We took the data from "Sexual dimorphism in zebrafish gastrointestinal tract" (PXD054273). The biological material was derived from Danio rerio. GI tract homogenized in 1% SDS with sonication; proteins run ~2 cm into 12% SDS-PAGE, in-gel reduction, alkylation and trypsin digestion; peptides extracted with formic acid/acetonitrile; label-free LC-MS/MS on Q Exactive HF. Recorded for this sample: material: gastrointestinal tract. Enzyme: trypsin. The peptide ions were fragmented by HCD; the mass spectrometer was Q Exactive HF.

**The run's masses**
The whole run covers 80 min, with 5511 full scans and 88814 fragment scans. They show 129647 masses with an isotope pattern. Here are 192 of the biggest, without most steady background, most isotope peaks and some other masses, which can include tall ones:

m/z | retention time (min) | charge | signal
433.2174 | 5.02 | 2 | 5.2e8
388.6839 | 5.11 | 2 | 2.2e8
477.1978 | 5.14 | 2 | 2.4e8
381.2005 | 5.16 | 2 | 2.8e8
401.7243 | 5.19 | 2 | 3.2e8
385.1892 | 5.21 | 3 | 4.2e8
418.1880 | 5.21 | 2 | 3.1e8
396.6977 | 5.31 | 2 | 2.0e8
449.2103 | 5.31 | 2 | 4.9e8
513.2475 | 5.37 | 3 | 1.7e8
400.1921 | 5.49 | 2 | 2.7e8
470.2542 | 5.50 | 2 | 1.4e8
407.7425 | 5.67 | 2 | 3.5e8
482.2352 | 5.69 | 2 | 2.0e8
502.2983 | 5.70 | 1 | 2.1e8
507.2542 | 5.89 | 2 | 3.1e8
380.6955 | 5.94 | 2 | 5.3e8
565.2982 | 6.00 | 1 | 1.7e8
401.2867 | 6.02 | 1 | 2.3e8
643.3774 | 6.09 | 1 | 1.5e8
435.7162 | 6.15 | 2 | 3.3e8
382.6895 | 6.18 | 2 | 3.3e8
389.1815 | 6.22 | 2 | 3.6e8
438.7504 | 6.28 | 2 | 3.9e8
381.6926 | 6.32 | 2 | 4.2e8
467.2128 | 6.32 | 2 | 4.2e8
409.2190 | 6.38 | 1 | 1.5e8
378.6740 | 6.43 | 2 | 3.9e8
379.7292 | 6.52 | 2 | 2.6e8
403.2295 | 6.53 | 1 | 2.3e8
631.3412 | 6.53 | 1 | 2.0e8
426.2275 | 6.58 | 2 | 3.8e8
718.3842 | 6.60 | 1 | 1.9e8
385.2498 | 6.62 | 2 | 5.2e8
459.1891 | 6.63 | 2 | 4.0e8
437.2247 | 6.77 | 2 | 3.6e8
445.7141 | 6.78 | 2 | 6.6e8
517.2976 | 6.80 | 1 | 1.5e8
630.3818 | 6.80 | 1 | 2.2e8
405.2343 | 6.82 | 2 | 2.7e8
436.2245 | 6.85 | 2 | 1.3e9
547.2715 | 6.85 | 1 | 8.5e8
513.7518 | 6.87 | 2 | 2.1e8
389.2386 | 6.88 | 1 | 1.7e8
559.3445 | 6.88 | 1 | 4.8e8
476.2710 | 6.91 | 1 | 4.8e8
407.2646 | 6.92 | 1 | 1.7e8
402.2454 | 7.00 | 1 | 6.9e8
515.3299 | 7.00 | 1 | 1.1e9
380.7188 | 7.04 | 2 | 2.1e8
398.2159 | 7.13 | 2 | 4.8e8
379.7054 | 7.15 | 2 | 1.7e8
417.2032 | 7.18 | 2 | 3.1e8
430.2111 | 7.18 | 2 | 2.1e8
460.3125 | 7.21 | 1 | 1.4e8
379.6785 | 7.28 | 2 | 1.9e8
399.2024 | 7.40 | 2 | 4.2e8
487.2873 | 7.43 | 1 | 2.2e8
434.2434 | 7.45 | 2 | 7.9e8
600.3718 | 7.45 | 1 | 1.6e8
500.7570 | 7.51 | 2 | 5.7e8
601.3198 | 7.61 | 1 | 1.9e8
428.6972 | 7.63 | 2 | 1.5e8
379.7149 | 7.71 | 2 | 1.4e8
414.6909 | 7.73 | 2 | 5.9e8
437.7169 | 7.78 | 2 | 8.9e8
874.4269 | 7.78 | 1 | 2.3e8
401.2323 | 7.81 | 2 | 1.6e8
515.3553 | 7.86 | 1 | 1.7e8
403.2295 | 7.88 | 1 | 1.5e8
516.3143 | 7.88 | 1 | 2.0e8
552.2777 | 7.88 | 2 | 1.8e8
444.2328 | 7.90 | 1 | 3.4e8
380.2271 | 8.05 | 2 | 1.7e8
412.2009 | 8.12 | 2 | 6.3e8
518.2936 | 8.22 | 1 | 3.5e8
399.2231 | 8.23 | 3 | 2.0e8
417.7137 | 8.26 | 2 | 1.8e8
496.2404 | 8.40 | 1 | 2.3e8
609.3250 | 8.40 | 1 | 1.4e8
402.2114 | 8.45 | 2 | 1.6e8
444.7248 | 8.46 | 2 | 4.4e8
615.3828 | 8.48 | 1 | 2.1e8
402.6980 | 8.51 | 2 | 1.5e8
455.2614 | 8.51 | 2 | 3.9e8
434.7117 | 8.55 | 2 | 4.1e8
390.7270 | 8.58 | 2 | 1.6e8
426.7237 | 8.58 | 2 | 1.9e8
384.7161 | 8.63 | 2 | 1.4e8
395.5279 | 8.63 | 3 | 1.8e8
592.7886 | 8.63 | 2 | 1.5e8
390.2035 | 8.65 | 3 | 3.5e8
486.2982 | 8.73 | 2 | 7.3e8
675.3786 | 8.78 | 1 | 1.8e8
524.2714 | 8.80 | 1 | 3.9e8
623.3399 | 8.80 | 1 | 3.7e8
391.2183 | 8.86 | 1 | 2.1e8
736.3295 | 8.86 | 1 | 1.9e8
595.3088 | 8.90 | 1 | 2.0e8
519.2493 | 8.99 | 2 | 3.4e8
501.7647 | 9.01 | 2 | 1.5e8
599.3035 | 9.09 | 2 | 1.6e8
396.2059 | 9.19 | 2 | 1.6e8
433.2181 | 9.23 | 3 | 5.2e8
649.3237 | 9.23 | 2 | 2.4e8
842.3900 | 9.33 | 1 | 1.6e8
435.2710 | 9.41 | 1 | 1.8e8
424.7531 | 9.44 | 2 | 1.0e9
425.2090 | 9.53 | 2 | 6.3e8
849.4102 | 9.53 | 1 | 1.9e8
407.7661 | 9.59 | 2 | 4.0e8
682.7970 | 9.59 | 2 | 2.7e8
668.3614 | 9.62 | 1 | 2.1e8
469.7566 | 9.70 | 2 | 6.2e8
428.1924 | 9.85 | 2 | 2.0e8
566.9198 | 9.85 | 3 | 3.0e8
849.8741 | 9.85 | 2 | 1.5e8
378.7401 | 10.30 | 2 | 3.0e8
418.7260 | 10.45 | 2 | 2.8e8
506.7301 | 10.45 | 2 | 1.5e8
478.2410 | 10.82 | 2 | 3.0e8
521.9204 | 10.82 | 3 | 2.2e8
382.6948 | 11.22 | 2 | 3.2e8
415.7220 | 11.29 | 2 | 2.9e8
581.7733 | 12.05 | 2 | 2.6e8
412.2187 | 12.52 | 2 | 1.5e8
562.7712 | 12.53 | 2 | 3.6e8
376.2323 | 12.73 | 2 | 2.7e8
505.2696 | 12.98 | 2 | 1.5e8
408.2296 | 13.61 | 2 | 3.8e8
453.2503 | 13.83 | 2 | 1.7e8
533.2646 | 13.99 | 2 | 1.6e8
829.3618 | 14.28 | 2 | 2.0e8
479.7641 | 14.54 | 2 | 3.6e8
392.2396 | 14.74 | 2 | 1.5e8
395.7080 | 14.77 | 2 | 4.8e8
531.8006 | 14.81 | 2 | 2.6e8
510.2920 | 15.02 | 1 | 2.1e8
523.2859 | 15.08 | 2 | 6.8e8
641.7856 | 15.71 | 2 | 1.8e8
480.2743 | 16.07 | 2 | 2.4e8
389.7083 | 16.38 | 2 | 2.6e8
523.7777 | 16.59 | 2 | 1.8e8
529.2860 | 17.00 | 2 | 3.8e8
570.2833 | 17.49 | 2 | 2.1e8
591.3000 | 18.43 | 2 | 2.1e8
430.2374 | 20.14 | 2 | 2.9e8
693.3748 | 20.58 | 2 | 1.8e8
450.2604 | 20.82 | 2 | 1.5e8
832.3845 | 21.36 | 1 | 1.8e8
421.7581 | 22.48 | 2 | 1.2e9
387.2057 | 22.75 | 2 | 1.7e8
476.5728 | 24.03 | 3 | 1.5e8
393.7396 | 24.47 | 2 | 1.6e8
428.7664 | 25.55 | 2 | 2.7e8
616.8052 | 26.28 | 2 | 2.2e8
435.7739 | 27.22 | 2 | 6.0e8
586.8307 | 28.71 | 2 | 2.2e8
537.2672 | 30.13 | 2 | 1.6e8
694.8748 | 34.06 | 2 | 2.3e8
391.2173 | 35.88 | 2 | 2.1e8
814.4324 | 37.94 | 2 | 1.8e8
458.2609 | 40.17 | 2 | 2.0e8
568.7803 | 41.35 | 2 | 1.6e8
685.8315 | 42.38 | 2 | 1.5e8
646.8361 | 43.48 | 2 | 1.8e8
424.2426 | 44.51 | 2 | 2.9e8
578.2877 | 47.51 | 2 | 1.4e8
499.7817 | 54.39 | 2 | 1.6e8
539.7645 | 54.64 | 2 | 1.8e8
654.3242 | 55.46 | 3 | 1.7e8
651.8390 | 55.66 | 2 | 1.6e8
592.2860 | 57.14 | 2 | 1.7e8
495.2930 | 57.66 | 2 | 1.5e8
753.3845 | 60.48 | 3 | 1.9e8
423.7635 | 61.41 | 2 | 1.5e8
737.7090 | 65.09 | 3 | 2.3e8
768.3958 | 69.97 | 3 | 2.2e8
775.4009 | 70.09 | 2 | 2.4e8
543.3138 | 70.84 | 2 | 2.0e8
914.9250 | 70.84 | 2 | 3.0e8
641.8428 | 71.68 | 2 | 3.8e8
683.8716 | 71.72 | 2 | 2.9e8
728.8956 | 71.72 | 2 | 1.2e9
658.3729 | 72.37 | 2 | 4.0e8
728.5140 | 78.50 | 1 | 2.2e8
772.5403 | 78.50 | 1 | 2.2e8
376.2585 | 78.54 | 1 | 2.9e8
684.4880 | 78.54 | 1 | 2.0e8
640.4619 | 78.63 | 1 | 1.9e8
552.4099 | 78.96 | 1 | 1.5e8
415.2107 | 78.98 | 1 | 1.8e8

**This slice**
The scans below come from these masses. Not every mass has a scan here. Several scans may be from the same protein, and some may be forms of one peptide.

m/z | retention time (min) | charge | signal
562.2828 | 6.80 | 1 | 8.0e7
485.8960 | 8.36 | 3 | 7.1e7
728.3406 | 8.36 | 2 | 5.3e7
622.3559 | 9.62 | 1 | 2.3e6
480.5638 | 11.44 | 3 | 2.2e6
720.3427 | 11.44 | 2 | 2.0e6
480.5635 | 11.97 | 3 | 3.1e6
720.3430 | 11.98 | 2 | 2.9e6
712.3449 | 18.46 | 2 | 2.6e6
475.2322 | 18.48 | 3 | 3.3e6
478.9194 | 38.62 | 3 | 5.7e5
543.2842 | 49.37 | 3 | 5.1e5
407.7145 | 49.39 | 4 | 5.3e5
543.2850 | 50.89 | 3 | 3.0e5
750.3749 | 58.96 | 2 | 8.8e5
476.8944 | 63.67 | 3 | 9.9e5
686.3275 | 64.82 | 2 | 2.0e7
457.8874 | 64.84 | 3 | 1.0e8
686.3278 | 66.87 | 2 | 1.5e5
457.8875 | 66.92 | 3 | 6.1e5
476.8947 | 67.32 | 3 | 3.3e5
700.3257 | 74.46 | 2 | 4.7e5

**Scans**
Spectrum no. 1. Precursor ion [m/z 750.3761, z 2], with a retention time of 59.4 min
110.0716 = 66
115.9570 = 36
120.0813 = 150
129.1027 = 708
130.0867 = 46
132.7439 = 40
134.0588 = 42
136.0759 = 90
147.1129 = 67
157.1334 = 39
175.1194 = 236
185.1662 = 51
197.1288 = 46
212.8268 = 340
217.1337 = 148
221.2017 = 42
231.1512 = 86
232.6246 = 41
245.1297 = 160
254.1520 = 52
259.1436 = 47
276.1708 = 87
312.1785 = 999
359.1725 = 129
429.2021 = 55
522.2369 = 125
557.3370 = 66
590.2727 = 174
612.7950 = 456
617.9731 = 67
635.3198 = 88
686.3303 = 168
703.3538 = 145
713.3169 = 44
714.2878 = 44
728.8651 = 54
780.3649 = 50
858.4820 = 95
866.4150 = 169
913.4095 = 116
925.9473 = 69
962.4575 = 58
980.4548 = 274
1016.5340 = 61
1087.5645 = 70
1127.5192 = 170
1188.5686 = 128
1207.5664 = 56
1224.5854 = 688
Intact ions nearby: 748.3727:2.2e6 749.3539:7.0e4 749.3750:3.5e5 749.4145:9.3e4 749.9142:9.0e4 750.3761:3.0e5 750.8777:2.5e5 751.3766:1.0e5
Interpreted peaks: y2+ (312.18), y9+ (1224.59), y9++ (612.80), y7+ (980.45), y1+ (175.12), y4+ (590.27), y8+ (1127.52), y6+ (866.42), y10++ (686.33), int(FP) (245.13), imm F (120.08), int(FP-CO) (217.13), y5+ (703.35), int(PFN) (359.17), b9+ (1188.57), int(PFNY) (522.24), imm Y (136.08), int(PFNYI) (635.32), b2+ (276.17), imm H (110.07), y7-H2O+ (962.46), y9-NH3+ (1207.57), b6-NH3+ (780.36), b2-NH3+ (259.14)
Shortlist:
1) KFPFNYIYDHR (0.99)

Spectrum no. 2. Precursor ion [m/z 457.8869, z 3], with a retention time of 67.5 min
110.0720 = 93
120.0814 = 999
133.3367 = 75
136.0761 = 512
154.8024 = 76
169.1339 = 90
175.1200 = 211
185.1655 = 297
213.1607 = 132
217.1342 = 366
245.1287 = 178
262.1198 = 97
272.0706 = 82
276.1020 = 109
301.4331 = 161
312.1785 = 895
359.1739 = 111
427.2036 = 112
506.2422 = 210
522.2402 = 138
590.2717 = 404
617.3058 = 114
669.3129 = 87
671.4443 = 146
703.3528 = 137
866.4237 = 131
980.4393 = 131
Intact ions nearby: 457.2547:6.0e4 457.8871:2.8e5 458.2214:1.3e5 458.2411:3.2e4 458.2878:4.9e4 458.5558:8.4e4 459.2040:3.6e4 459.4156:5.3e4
Relative to scan 1, this peptide measures about 128.10 Da lighter. Recurring here: that scan's y1+, y2+, y4+, y5+ and y6+.
Interpreted peaks: imm F (120.08), y2+ (312.18), imm Y (136.08), y4+ (590.27), a2+ (217.13), y1+ (175.12), b4+ (506.24), b2+ (245.13), int(PFNY) (522.24), y5+ (703.35), y6+ (866.42), y3+ (427.20), int(PFN) (359.17), int(FN) (262.12), imm H (110.07), b5+ (669.31)
Shortlist:
1) FPFNYIYDHR (0.99)

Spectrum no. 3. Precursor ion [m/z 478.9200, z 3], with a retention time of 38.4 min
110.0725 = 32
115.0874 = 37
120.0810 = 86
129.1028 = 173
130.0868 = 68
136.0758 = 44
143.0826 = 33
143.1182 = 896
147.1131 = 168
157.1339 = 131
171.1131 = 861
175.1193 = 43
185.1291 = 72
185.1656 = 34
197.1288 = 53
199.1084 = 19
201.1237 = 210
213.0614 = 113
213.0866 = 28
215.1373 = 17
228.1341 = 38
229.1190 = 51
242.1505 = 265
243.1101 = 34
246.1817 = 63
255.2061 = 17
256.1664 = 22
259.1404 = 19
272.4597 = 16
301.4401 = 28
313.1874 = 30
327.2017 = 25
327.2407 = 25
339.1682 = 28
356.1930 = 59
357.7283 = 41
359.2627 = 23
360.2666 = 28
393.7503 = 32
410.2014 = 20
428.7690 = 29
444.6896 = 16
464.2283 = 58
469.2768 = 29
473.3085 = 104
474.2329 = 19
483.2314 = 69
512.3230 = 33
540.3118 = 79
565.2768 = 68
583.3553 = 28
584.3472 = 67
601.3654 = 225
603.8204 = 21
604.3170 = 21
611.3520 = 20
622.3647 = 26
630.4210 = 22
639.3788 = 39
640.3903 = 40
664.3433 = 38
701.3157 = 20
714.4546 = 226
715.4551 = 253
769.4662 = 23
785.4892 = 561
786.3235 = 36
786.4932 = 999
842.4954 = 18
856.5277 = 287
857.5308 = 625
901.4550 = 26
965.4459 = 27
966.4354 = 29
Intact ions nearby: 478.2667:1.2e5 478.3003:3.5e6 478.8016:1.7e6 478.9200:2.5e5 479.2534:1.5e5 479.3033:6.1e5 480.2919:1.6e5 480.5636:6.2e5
Interpreted peaks: a2+ (201.12), y9++ (483.23), y5+ (565.28), y4+ (464.23), b2+ (229.12), y1+ (175.12), y6+ (664.34), y9+ (965.45), y9-CH4SO+ (901.46), y11++ isotope (604.32), y11++ (603.82), y2-NH3+ (259.14)
Shortlist:
1) DLLKPGM[Oxidation]VTGMTR (0.90)

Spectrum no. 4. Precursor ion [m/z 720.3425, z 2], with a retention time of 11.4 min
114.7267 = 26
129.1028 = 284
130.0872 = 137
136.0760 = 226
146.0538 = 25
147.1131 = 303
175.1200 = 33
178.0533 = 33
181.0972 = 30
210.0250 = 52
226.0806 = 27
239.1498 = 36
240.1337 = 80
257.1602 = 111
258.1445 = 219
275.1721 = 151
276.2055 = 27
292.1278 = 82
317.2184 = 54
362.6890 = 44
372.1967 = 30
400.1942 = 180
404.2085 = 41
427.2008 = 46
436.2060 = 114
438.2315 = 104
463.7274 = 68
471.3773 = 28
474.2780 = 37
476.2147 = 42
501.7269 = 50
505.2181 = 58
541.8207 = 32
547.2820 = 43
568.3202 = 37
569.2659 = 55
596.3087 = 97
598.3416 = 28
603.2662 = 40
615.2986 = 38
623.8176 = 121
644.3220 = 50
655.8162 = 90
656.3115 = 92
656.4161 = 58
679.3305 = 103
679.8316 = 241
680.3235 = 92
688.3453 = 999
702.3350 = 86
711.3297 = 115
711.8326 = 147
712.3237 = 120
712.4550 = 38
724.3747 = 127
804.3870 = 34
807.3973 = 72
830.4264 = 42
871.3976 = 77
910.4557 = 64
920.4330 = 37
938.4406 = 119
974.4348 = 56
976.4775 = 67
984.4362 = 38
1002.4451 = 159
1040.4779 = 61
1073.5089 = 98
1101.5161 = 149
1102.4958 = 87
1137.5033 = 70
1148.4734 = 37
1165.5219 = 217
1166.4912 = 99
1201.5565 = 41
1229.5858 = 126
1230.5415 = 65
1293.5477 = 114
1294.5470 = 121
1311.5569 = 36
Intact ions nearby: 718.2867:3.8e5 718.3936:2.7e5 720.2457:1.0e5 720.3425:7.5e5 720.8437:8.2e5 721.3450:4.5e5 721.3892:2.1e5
Interpreted peaks: y1+ (147.11), y1-H2O+ (129.10), imm Y (136.08), y2-NH3+ (258.14), b9+ (1165.52), b3+ (400.19), b8+ (1002.45), y2+ (275.17), b9-CH4SO+ (1101.52), precursor-NH3++ (711.83), y1-NH3+ (130.09), b6+ (724.37), y10-CH4SO++ (623.82), b10+ isotope (1294.55), b8-CH4SO+ (938.44), precursor-H2O++ (711.33), b10+ (1293.55), b7++ (436.21), y2-H2O+ (257.16), y3+ (438.23), b5+ (596.31), y10++ (655.82), b7+ (871.40), y8+ (1040.48), y4+ (569.27), b8++ (501.73), b7-H2O++ (427.20), b6++ (362.69), b8-H2O+ (984.44), b9-NH3+ (1148.47), a5+ (568.32), a3+ (372.20), b2-H2O+ (226.08)
Shortlist:
1) ENRPVQM[Oxidation]MYQK (0.99)

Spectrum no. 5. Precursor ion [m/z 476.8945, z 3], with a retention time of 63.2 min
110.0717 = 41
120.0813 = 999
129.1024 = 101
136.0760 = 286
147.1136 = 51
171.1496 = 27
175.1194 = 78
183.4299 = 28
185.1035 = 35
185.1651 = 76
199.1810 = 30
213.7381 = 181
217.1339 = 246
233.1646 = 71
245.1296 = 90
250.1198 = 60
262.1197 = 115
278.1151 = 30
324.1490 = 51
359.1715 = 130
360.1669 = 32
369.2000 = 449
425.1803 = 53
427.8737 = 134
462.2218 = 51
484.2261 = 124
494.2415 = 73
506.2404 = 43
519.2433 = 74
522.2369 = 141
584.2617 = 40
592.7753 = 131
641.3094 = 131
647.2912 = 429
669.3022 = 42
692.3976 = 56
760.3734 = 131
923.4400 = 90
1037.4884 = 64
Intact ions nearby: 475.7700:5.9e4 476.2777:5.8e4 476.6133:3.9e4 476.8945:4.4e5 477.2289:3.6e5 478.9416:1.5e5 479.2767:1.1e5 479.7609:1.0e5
Compared with scan 2, the neutral mass is about 57.02 Da heavier. Shared peaks include that scan's b2+, b4+, b5+ and y1+. Shifted by that mass: scan 2's y2+ to 369.20, y3+ to 484.23, y4+ to 647.29, y5+ to 760.37, y6+ to 923.44.
Interpreted peaks: imm F (120.08), y2+ (369.20), y4+ (647.29), imm Y (136.08), a2+ (217.13), int(PFNY) (522.24), y9+++ (427.87), y9++ (641.31), y8++ (592.78), y5+ (760.37), int(PFN) (359.17), y3+ (484.23), int(FN) (262.12), y6+ (923.44), b2+ (245.13), y1+ (175.12), y7++ (519.24), y7+ (1037.49), int(NY-CO) (250.12), int(FNY) (425.18), y6++ (462.22), y4++ (324.15), b4+ (506.24), b5+ (669.30), imm H (110.07), y8-NH3++ (584.26), y2++ (185.10), int(NY) (278.12)
Shortlist:
1) FPFNYIYDH[Carbamidomethyl]R (0.90)

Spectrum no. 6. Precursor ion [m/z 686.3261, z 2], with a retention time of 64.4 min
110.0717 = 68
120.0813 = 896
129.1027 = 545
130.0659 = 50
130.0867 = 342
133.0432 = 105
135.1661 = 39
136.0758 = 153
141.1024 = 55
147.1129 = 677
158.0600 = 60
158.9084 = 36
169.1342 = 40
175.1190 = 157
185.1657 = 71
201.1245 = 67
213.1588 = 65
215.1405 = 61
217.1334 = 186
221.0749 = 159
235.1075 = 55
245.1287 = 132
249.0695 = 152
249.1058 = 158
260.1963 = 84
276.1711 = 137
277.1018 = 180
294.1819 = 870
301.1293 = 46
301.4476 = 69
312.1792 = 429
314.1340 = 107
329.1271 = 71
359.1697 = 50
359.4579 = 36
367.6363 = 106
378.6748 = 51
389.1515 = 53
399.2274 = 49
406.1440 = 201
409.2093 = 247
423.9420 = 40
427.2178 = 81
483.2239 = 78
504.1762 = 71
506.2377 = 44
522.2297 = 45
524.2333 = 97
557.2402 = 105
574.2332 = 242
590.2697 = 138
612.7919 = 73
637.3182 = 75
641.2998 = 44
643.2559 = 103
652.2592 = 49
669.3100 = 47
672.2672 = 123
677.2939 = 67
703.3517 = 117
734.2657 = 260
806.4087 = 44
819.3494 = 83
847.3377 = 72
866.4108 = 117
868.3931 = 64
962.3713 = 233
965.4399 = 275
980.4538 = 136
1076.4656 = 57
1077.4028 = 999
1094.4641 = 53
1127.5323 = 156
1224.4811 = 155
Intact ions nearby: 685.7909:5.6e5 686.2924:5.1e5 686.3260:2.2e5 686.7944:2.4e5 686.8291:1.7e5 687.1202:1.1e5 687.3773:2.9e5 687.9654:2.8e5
Same neutral mass as scan 2, in a different charge state, but 3 min earlier. Recurring here: that scan's b2+, b4+, b5+, y1+, y2+, y4+, y5+ and y6+.
Interpreted peaks: imm F (120.08), y2+ (312.18), a2+ (217.13), y1+ (175.12), y8+ (1127.53), imm Y (136.08), y4+ (590.27), y7+ (980.45), b2+ (245.13), y6+ (866.41), y5+ (703.35), y9++ (612.79), imm H (110.07), int(PFN) (359.17), b5+ (669.31), b4+ (506.24)
Shortlist:
1) FPFNYIYDHR (0.99)

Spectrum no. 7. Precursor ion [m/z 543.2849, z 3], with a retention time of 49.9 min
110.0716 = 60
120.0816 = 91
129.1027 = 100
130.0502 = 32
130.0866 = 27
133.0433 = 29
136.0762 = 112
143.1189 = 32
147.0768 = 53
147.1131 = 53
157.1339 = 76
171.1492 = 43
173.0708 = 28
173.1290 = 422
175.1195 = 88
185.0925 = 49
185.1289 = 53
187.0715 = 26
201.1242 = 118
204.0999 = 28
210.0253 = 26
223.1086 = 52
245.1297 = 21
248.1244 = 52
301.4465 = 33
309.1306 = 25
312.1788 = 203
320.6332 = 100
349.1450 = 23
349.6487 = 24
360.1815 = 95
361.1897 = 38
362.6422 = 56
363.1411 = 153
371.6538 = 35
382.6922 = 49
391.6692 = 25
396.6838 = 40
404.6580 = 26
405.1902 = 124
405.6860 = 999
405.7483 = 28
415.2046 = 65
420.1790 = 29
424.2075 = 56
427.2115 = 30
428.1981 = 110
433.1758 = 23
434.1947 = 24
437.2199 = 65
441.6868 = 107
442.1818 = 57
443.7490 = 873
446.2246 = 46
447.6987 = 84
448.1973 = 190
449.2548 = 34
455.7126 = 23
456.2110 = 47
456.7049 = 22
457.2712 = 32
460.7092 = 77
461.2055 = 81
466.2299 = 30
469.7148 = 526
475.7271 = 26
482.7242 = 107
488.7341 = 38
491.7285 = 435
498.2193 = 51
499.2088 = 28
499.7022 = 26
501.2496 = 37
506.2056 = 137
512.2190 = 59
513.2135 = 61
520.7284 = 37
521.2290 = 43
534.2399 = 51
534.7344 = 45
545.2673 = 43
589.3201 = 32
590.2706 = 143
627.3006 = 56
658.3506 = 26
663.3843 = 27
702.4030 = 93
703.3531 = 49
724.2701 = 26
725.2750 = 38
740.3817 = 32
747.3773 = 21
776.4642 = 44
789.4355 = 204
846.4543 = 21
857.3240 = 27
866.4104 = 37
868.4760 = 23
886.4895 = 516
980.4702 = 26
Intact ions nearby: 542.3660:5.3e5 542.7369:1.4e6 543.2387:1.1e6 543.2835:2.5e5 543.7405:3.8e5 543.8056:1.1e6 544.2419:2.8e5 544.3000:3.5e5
Compared with scan 1, this peptide measures about 128.10 Da heavier. Recurring here: scan 1's y1+, y2+, y4+, y5+, y6+ and y7+.
Interpreted peaks: y2+ (312.18), y4+ (590.27), imm Y (136.08), b2++ (129.10), imm F (120.08), y1+ (175.12), imm H (110.07), y5+ (703.35), y6+ (866.41), y7+ (980.47)
Shortlist:
1) KKFPFNYIYDHR (0.90)

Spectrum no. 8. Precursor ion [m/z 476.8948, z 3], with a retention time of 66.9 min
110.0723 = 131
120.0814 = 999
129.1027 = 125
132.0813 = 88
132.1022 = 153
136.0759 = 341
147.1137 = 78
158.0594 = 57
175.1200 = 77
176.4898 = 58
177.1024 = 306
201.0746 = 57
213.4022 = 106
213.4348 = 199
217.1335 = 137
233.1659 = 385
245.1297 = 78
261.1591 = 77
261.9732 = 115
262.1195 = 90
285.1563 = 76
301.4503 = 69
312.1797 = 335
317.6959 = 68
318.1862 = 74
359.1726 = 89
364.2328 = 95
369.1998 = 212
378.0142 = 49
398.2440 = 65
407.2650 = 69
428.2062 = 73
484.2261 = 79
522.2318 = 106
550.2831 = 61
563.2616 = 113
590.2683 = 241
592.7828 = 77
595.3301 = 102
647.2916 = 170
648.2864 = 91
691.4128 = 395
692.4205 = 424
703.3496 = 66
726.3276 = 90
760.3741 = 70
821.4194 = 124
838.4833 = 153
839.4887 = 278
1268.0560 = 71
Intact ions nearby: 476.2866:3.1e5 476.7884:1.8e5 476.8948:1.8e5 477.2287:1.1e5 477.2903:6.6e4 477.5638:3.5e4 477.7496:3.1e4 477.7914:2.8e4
Interpreted peaks: imm F (120.08), imm Y (136.08), y2+ (369.20), y4+ (647.29), a2+ (217.13), imm H (110.07), int(PFN) (359.17), y3+ (484.23), b2+ (245.13), y8++ (592.78), y1+ (175.12), y5+ (760.37)
Shortlist:
1) FPFNYIYDH[Carbamidomethyl]R (0.45)
2) FPFNYIYD[Carbamidomethyl]HR (0.30)

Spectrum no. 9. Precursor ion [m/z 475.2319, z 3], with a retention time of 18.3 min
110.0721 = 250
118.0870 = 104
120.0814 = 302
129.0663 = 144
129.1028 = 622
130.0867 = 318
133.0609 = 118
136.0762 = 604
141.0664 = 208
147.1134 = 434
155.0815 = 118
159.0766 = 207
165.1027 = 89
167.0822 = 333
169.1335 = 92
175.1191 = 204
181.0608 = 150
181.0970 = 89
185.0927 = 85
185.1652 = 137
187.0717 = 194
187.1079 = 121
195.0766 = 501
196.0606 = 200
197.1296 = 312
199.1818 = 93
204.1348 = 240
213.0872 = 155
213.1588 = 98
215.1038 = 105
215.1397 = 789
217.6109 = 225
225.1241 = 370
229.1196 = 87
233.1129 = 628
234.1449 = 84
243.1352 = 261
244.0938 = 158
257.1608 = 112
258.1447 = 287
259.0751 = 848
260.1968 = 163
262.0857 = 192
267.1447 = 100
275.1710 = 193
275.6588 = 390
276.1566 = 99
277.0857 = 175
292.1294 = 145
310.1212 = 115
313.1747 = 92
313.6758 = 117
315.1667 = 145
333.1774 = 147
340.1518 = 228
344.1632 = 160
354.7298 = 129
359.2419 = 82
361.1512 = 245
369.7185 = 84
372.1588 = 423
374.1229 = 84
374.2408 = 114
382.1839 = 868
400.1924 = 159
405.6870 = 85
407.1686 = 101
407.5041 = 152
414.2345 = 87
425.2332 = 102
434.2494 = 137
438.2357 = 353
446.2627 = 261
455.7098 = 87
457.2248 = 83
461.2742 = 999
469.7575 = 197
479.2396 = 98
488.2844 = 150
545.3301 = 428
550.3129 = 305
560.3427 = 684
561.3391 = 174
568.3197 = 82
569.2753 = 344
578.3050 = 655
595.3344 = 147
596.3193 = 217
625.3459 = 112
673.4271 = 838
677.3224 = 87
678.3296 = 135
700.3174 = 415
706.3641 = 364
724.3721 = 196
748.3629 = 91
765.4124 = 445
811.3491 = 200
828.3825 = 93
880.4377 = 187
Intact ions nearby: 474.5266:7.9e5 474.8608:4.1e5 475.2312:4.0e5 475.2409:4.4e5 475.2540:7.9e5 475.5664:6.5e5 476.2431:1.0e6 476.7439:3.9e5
Against scan 4, the neutral mass is about 16.00 Da lighter. The peaks in common include that scan's b3+, b5+, b6+, y1+, y2+, y3+ and y4+.
Interpreted peaks: b3-H2O+ (382.18), b5-H2O+ (578.31), y1-H2O+ (129.10), imm Y (136.08), y1+ (147.11), y5+ (700.32), b6-H2O+ (706.36), y3+ (438.24), y4+ (569.28), y1-NH3+ (130.09), y2-NH3+ (258.14), b5+ (596.32), y6-NH3+ (811.35), b6+ (724.37), y2+ (275.17), b3+ (400.19), b2+ (244.09), y2-H2O+ (257.16), b4-H2O+ (479.24), y6+ (828.38), y7-NH3++ (455.71), a5+ (568.32)
Shortlist:
1) ENRPVQMMYQK (0.99)

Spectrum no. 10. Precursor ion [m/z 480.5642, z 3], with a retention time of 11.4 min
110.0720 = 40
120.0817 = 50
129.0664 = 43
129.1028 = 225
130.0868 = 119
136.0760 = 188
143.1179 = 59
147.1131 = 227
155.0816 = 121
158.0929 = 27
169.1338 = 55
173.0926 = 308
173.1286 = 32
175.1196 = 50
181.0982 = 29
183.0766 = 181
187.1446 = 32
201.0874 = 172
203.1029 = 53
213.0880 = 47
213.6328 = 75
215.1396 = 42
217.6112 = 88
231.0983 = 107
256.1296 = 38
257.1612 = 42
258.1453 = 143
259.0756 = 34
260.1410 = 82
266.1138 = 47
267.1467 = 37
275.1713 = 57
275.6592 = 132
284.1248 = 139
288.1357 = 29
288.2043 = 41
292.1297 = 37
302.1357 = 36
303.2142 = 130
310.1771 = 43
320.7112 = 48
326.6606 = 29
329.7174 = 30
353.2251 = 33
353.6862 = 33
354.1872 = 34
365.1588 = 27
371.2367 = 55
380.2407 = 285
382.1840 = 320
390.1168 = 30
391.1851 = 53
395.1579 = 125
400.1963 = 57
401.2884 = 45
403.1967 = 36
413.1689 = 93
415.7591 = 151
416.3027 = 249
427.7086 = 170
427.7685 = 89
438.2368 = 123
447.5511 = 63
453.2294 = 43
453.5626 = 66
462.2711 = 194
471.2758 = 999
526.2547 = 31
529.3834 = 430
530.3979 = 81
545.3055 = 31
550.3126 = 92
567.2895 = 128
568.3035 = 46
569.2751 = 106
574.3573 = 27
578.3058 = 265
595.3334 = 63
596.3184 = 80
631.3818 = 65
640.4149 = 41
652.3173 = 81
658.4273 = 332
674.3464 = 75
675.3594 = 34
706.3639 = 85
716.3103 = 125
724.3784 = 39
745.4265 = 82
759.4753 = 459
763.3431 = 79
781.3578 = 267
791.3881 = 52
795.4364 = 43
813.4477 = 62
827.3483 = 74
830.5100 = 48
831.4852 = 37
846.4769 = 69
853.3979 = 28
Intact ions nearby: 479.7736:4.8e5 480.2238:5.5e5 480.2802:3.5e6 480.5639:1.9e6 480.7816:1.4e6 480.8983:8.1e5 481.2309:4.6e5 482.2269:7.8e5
Same neutral mass as scan 4, in a different charge state and at about the same time. Recurring here: that scan's b3+, b5+, b6+, y1+, y2+, y3+ and y4+.
Interpreted peaks: b3-H2O+ (382.18), b5-H2O+ (578.31), y1+ (147.11), y1-H2O+ (129.10), imm Y (136.08), y2-NH3+ (258.15), y5+ (716.31), y3+ (438.24), y1-NH3+ (130.09), y4+ (569.28), b6-H2O+ (706.36), y5-CH4SO+ (652.32), b5+ (596.32), y6-NH3+ (827.35), b3+ (400.20), y2+ (275.17), y2-H2O+ (257.16), b6+ (724.38), b6-H2O++ (353.69), b7-H2O+ (853.40)
Shortlist:
1) ENRPVQM[Oxidation]MYQK (0.98)

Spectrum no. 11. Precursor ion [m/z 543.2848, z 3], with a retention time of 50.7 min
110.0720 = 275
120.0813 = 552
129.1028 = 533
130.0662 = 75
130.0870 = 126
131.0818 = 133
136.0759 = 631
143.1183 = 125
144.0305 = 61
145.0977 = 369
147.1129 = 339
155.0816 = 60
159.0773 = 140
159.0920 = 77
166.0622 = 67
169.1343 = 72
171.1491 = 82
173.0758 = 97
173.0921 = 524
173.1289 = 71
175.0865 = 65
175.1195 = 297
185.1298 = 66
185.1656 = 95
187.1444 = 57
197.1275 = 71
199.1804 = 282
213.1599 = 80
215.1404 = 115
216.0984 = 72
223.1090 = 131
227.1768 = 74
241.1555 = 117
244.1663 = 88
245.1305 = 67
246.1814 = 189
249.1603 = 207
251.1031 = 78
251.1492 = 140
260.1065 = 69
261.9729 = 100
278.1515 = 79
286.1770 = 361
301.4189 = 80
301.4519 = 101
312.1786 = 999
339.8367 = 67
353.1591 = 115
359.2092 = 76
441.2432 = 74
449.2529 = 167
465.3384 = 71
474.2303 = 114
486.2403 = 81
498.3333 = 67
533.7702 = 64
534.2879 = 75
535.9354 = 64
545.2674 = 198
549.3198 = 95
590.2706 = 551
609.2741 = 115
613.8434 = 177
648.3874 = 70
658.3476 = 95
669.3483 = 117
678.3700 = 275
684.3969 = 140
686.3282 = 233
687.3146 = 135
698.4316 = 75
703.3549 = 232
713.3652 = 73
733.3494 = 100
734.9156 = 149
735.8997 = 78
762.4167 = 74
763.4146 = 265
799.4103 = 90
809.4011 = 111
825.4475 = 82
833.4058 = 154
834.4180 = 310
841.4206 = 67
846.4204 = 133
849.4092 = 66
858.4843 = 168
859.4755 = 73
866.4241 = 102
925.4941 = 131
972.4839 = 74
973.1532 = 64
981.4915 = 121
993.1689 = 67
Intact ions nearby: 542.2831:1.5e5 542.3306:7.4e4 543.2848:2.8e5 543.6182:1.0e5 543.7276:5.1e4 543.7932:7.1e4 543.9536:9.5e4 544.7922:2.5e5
Same precursor as scan 7. The peaks in common include that scan's b2++, y1+, y2+, y4+, y5+ and y6+.
Interpreted peaks: y2+ (312.18), imm Y (136.08), imm F (120.08), y4+ (590.27), b2++ (129.10), y1+ (175.12), imm H (110.07), y10++ (686.33), y5+ (703.35), b7+ (925.49), y6+ (866.42), b5+ (648.39)
Shortlist:
1) KKFPFNYIYDHR (0.99)

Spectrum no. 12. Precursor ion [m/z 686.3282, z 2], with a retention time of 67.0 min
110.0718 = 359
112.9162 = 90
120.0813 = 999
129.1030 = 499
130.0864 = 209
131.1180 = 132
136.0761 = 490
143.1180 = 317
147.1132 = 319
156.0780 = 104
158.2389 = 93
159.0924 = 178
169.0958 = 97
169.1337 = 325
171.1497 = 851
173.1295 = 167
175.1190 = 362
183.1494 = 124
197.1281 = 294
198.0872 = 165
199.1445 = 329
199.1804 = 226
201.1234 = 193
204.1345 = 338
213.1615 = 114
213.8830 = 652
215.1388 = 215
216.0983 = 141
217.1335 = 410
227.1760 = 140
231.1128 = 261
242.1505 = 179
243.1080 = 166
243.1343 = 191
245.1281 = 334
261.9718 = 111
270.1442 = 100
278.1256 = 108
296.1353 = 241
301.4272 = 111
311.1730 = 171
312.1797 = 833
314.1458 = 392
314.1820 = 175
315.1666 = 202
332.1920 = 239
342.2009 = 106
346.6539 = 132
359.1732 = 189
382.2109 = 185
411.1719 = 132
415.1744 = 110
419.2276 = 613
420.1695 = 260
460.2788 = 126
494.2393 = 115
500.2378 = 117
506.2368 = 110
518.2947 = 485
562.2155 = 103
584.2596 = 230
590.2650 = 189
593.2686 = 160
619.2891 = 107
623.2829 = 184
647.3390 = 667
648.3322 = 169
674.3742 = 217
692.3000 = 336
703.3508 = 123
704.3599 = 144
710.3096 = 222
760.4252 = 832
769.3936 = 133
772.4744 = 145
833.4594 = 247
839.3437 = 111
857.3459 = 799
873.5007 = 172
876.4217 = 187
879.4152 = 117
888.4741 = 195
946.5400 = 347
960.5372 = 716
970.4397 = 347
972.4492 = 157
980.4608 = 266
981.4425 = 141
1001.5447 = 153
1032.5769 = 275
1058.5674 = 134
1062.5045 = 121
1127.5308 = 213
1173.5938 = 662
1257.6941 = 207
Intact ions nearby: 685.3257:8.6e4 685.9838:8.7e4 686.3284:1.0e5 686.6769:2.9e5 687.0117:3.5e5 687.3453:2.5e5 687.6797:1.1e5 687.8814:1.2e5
Same neutral mass as scan 2, in a different charge state and at about the same time. The peaks in common include that scan's b2+, b4+, y1+, y2+, y4+ and y5+.
Interpreted peaks: imm F (120.08), y2+ (312.18), imm Y (136.08), a2+ (217.13), y1+ (175.12), imm H (110.07), b2+ (245.13), y7+ (980.46), y8+ (1127.53), y4+ (590.27), y5+ (703.35), b4+ (506.24)
Shortlist:
1) FPFNYIYDHR (0.99)

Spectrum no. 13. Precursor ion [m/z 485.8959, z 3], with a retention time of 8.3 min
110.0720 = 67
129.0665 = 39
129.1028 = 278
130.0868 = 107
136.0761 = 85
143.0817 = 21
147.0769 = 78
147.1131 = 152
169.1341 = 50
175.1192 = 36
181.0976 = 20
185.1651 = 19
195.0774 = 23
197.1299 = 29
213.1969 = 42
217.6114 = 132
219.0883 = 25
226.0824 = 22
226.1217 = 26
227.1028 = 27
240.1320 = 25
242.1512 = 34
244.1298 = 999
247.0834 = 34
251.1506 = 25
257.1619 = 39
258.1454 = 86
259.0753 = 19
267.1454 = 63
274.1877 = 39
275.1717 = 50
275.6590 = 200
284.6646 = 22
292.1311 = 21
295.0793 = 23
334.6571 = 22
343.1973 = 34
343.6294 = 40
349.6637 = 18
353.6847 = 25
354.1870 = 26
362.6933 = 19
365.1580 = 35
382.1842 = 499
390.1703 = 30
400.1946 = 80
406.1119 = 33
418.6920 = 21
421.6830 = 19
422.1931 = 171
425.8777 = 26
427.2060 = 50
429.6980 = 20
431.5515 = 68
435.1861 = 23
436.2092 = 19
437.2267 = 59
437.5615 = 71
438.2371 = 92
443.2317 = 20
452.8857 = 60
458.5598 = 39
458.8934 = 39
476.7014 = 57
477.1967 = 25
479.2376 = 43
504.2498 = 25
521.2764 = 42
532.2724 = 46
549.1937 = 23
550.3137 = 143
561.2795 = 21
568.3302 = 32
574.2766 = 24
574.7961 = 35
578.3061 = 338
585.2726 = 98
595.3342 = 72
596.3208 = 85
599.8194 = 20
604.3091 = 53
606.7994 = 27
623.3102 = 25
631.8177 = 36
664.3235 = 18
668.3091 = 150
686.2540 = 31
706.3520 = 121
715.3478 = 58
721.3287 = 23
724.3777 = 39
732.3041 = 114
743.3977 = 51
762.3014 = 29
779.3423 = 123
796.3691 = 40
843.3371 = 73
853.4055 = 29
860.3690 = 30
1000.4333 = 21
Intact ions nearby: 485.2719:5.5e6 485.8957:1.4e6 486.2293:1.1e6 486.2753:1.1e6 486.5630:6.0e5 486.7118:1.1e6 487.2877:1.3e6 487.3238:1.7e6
Relative to scan 10, the neutral mass is about 16.00 Da heavier. Shared peaks include scan 10's b3+, b5+, b6+, y1+, y2+ and y3+. Moved by the same mass: scan 10's y4+ to 585.27, y5+ to 732.30.
Interpreted peaks: b3-H2O+ (382.18), b5-H2O+ (578.31), y1-H2O+ (129.10), y1+ (147.11), y5-CH4SO+ (668.31), y5+ (732.30), y1-NH3+ (130.09), y4+ (585.27), y3+ (438.24), y2-NH3+ (258.15), b5+ (596.32), imm Y (136.08), b3+ (400.19), y6-NH3+ (843.34), b7-H2O++ (427.21), y2+ (275.17), b4-H2O+ (479.24), y4-CH4SO+ (521.28), y6-CH4SO+ (796.37), y2-H2O+ (257.16), b6+ (724.38), y9-CH4SO++ (574.80), y6+ (860.37), b7-H2O+ (853.41), y9++ (606.80), b6-H2O++ (353.68), b2-H2O+ (226.08), b8-H2O+ (1000.43), b7++ (436.21), b6++ (362.69)
Shortlist:
1) ENRPVQM[Oxidation]M[Oxidation]YQK (0.99)

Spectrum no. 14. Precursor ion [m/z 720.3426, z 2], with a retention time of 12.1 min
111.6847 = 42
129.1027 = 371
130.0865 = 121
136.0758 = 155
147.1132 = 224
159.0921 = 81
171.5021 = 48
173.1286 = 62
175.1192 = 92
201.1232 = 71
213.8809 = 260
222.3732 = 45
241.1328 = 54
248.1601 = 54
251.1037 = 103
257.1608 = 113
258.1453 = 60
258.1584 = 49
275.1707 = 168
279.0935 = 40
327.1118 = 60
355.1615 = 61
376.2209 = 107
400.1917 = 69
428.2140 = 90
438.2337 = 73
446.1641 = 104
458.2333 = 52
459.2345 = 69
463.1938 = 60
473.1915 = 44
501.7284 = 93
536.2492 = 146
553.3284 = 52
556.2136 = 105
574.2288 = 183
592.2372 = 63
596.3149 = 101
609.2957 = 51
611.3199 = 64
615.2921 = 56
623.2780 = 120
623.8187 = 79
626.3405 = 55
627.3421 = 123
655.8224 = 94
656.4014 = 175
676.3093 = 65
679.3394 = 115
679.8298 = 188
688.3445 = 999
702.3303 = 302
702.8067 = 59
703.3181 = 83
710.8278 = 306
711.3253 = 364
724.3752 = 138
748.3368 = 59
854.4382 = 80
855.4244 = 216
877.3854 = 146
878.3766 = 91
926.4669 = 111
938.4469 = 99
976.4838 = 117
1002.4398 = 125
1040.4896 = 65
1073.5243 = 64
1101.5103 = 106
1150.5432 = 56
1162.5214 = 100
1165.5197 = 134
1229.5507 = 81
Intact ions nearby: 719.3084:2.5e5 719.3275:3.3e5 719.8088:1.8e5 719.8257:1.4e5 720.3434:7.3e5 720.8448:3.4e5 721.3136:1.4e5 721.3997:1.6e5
The same neutral mass as scan 10, in a different charge state. A modification may sit on another residue here, which would move the fragments between the two sites. Shared peaks include that scan's b3+, b5+, b6+, y1+, y2+ and y3+.
Interpreted peaks: precursor-CH4SO++ (688.34), y1-H2O+ (129.10), precursor-H2O++ (711.33), y1+ (147.11), b7+ (855.42), y2+ (275.17), imm Y (136.08), b6+ (724.38), b9+ (1165.52), b8+ (1002.44), y1-NH3+ (130.09), y2-H2O+ (257.16), b9-CH4SO+ (1101.51), b5+ (596.31), b8-CH4SO+ (938.45), y10++ (655.82), b8++ (501.73), b7++ (428.21), y10-CH4SO++ (623.82), y3+ (438.23), b3+ (400.19), y8+ (1040.49), y2-NH3+ (258.15)
Shortlist:
1) ENRPVQMM[Oxidation]YQK (0.90)
2) ENRPVQM[Oxidation]MYQK (0.05)

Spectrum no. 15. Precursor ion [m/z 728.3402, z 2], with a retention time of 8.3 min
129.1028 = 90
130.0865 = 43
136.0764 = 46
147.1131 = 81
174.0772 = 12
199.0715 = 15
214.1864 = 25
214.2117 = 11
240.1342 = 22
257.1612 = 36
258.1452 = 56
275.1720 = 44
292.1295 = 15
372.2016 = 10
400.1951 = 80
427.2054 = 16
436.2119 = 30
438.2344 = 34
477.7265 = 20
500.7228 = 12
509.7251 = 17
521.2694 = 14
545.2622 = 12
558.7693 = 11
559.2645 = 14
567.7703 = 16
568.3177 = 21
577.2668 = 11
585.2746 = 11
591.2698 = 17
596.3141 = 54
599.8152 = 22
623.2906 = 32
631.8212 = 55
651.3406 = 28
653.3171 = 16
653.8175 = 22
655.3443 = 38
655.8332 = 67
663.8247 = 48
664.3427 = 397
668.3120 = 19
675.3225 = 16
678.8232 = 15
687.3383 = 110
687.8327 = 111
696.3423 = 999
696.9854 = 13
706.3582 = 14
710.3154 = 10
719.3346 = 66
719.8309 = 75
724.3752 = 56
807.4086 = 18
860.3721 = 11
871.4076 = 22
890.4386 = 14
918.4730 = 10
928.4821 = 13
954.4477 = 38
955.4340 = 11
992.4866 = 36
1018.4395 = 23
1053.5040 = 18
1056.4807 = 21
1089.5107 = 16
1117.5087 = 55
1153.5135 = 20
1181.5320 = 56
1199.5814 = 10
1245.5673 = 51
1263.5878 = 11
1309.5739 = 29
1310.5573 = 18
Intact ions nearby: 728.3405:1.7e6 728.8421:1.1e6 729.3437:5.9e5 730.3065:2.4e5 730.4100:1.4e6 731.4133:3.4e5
The same neutral mass as scan 13, at another charge and at about the same time. Recurring here: scan 13's b5+, b6+, b7++, y1+, y2+, y3+, y4+ and y6+.
Interpreted peaks: precursor-CH4SO++ (696.34), y1-H2O+ (129.10), y1+ (147.11), b3+ (400.20), precursor-NH3++ (719.83), precursor-H2O++ (719.33), y2-NH3+ (258.15), b6+ (724.38), b9-CH4SO+ (1117.51), y10-CH4SO++ (631.82), b5+ (596.31), b10-CH4SO+ (1245.57), y10++ (663.82), imm Y (136.08), y2+ (275.17), y1-NH3+ (130.09), b8-CH4SO+ (954.45), y2-H2O+ (257.16), y8-CH4SO+ (992.49), y3+ (438.23), b7++ (436.21), b10+ (1309.57), b8+ (1018.44), b7+ (871.41), y8+ (1056.48), a5+ (568.32), y5-CH4SO+ (668.31), b7-CH4SO+ (807.41), b8++ (509.73), b7-H2O++ (427.21), y4-CH4SO+ (521.27), b6-H2O+ (706.36), b8-H2O++ (500.72), y4+ (585.27), y6+ (860.37), a3+ (372.20)
Shortlist:
1) ENRPVQM[Oxidation]M[Oxidation]YQK (0.99)

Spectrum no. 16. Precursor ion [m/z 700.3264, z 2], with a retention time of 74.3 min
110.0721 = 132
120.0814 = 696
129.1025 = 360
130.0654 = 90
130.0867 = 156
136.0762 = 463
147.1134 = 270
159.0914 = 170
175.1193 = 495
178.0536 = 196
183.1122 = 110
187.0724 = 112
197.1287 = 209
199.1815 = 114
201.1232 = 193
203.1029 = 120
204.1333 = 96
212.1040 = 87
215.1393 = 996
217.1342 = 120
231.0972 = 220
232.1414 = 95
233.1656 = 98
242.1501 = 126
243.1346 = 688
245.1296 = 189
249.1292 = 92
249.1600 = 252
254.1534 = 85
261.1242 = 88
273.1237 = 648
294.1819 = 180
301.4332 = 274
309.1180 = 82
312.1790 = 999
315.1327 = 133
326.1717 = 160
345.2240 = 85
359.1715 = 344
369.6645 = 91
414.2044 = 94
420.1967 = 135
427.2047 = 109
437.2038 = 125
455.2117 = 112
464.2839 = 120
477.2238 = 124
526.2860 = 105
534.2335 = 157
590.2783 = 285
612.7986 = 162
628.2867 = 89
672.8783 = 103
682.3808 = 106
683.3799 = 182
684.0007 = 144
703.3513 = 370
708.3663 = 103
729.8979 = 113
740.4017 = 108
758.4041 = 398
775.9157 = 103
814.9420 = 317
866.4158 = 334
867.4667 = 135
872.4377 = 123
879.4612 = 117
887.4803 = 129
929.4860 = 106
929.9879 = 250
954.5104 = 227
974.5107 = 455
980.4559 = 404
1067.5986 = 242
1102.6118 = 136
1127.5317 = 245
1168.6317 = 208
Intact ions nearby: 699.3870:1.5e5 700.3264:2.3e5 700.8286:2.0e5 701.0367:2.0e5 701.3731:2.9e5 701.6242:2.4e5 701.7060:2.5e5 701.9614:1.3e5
Relative to scan 12, this peptide measures about 28.00 Da heavier. Shared peaks include that scan's y1+, y2+, y4+, y5+, y7+ and y8+. Moved by the same mass: scan 12's b2+ to 273.12, b4+ to 534.23.
Interpreted peaks: y2+ (312.18), imm F (120.08), b2+ (273.12), y1+ (175.12), imm Y (136.08), y7+ (980.46), y5+ (703.35), int(PFN) (359.17), y6+ (866.42), y4+ (590.28), y8+ (1127.53), a2+ (245.13), y9++ (612.80), b4+ (534.23), b3+ (420.20), imm H (110.07), y3+ (427.20)
Shortlist:
1) [Formyl]-FPFNYIYDHR (0.85)

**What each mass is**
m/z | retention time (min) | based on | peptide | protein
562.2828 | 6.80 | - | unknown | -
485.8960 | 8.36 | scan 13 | ENRPVQM[Oxidation]M[Oxidation]YQK | serpinb1
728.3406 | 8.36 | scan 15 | ENRPVQM[Oxidation]M[Oxidation]YQK | serpinb1
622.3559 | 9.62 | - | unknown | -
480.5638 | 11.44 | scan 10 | ENRPVQM[Oxidation]MYQK | serpinb1
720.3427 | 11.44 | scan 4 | ENRPVQM[Oxidation]MYQK | serpinb1
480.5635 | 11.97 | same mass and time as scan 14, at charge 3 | ENRPVQMM[Oxidation]YQK (site uncertain) | serpinb1
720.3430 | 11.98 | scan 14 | ENRPVQMM[Oxidation]YQK (site uncertain) | serpinb1
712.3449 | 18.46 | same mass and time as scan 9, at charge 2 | ENRPVQMMYQK | serpinb1
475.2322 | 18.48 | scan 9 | ENRPVQMMYQK | serpinb1
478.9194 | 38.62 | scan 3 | DLLKPGM[Oxidation]VTGMTR | serpinb1
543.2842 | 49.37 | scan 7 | KKFPFNYIYDHR | serpinb1
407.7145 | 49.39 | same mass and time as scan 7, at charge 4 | KKFPFNYIYDHR | serpinb1
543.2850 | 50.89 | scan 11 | KKFPFNYIYDHR | serpinb1
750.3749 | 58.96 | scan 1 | KFPFNYIYDHR | serpinb1
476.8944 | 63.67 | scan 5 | FPFNYIYDH[Carbamidomethyl]R | serpinb1
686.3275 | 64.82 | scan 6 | FPFNYIYDHR | serpinb1
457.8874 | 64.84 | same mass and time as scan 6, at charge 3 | FPFNYIYDHR | serpinb1
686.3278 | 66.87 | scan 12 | FPFNYIYDHR | serpinb1
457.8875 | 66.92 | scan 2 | FPFNYIYDHR | serpinb1
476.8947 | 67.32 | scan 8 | FPFNYIYDH[Carbamidomethyl]R (only a guess) | serpinb1, if the peptide is right
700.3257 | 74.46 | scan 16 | [Formyl]-FPFNYIYDHR | serpinb1

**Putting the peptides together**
- Scans 1, 2, 3, 4, 5, 6, 7, 9, 10, 11, 12, 13, 14, 15 and 16: 5 peptides of Leukocyte elastase inhibitor isoform X1 (serpinb1, A0AC58I2K6). These scans cover residues 146-158 and 191-213 of its 380 residues. Scan 8 may belong here too.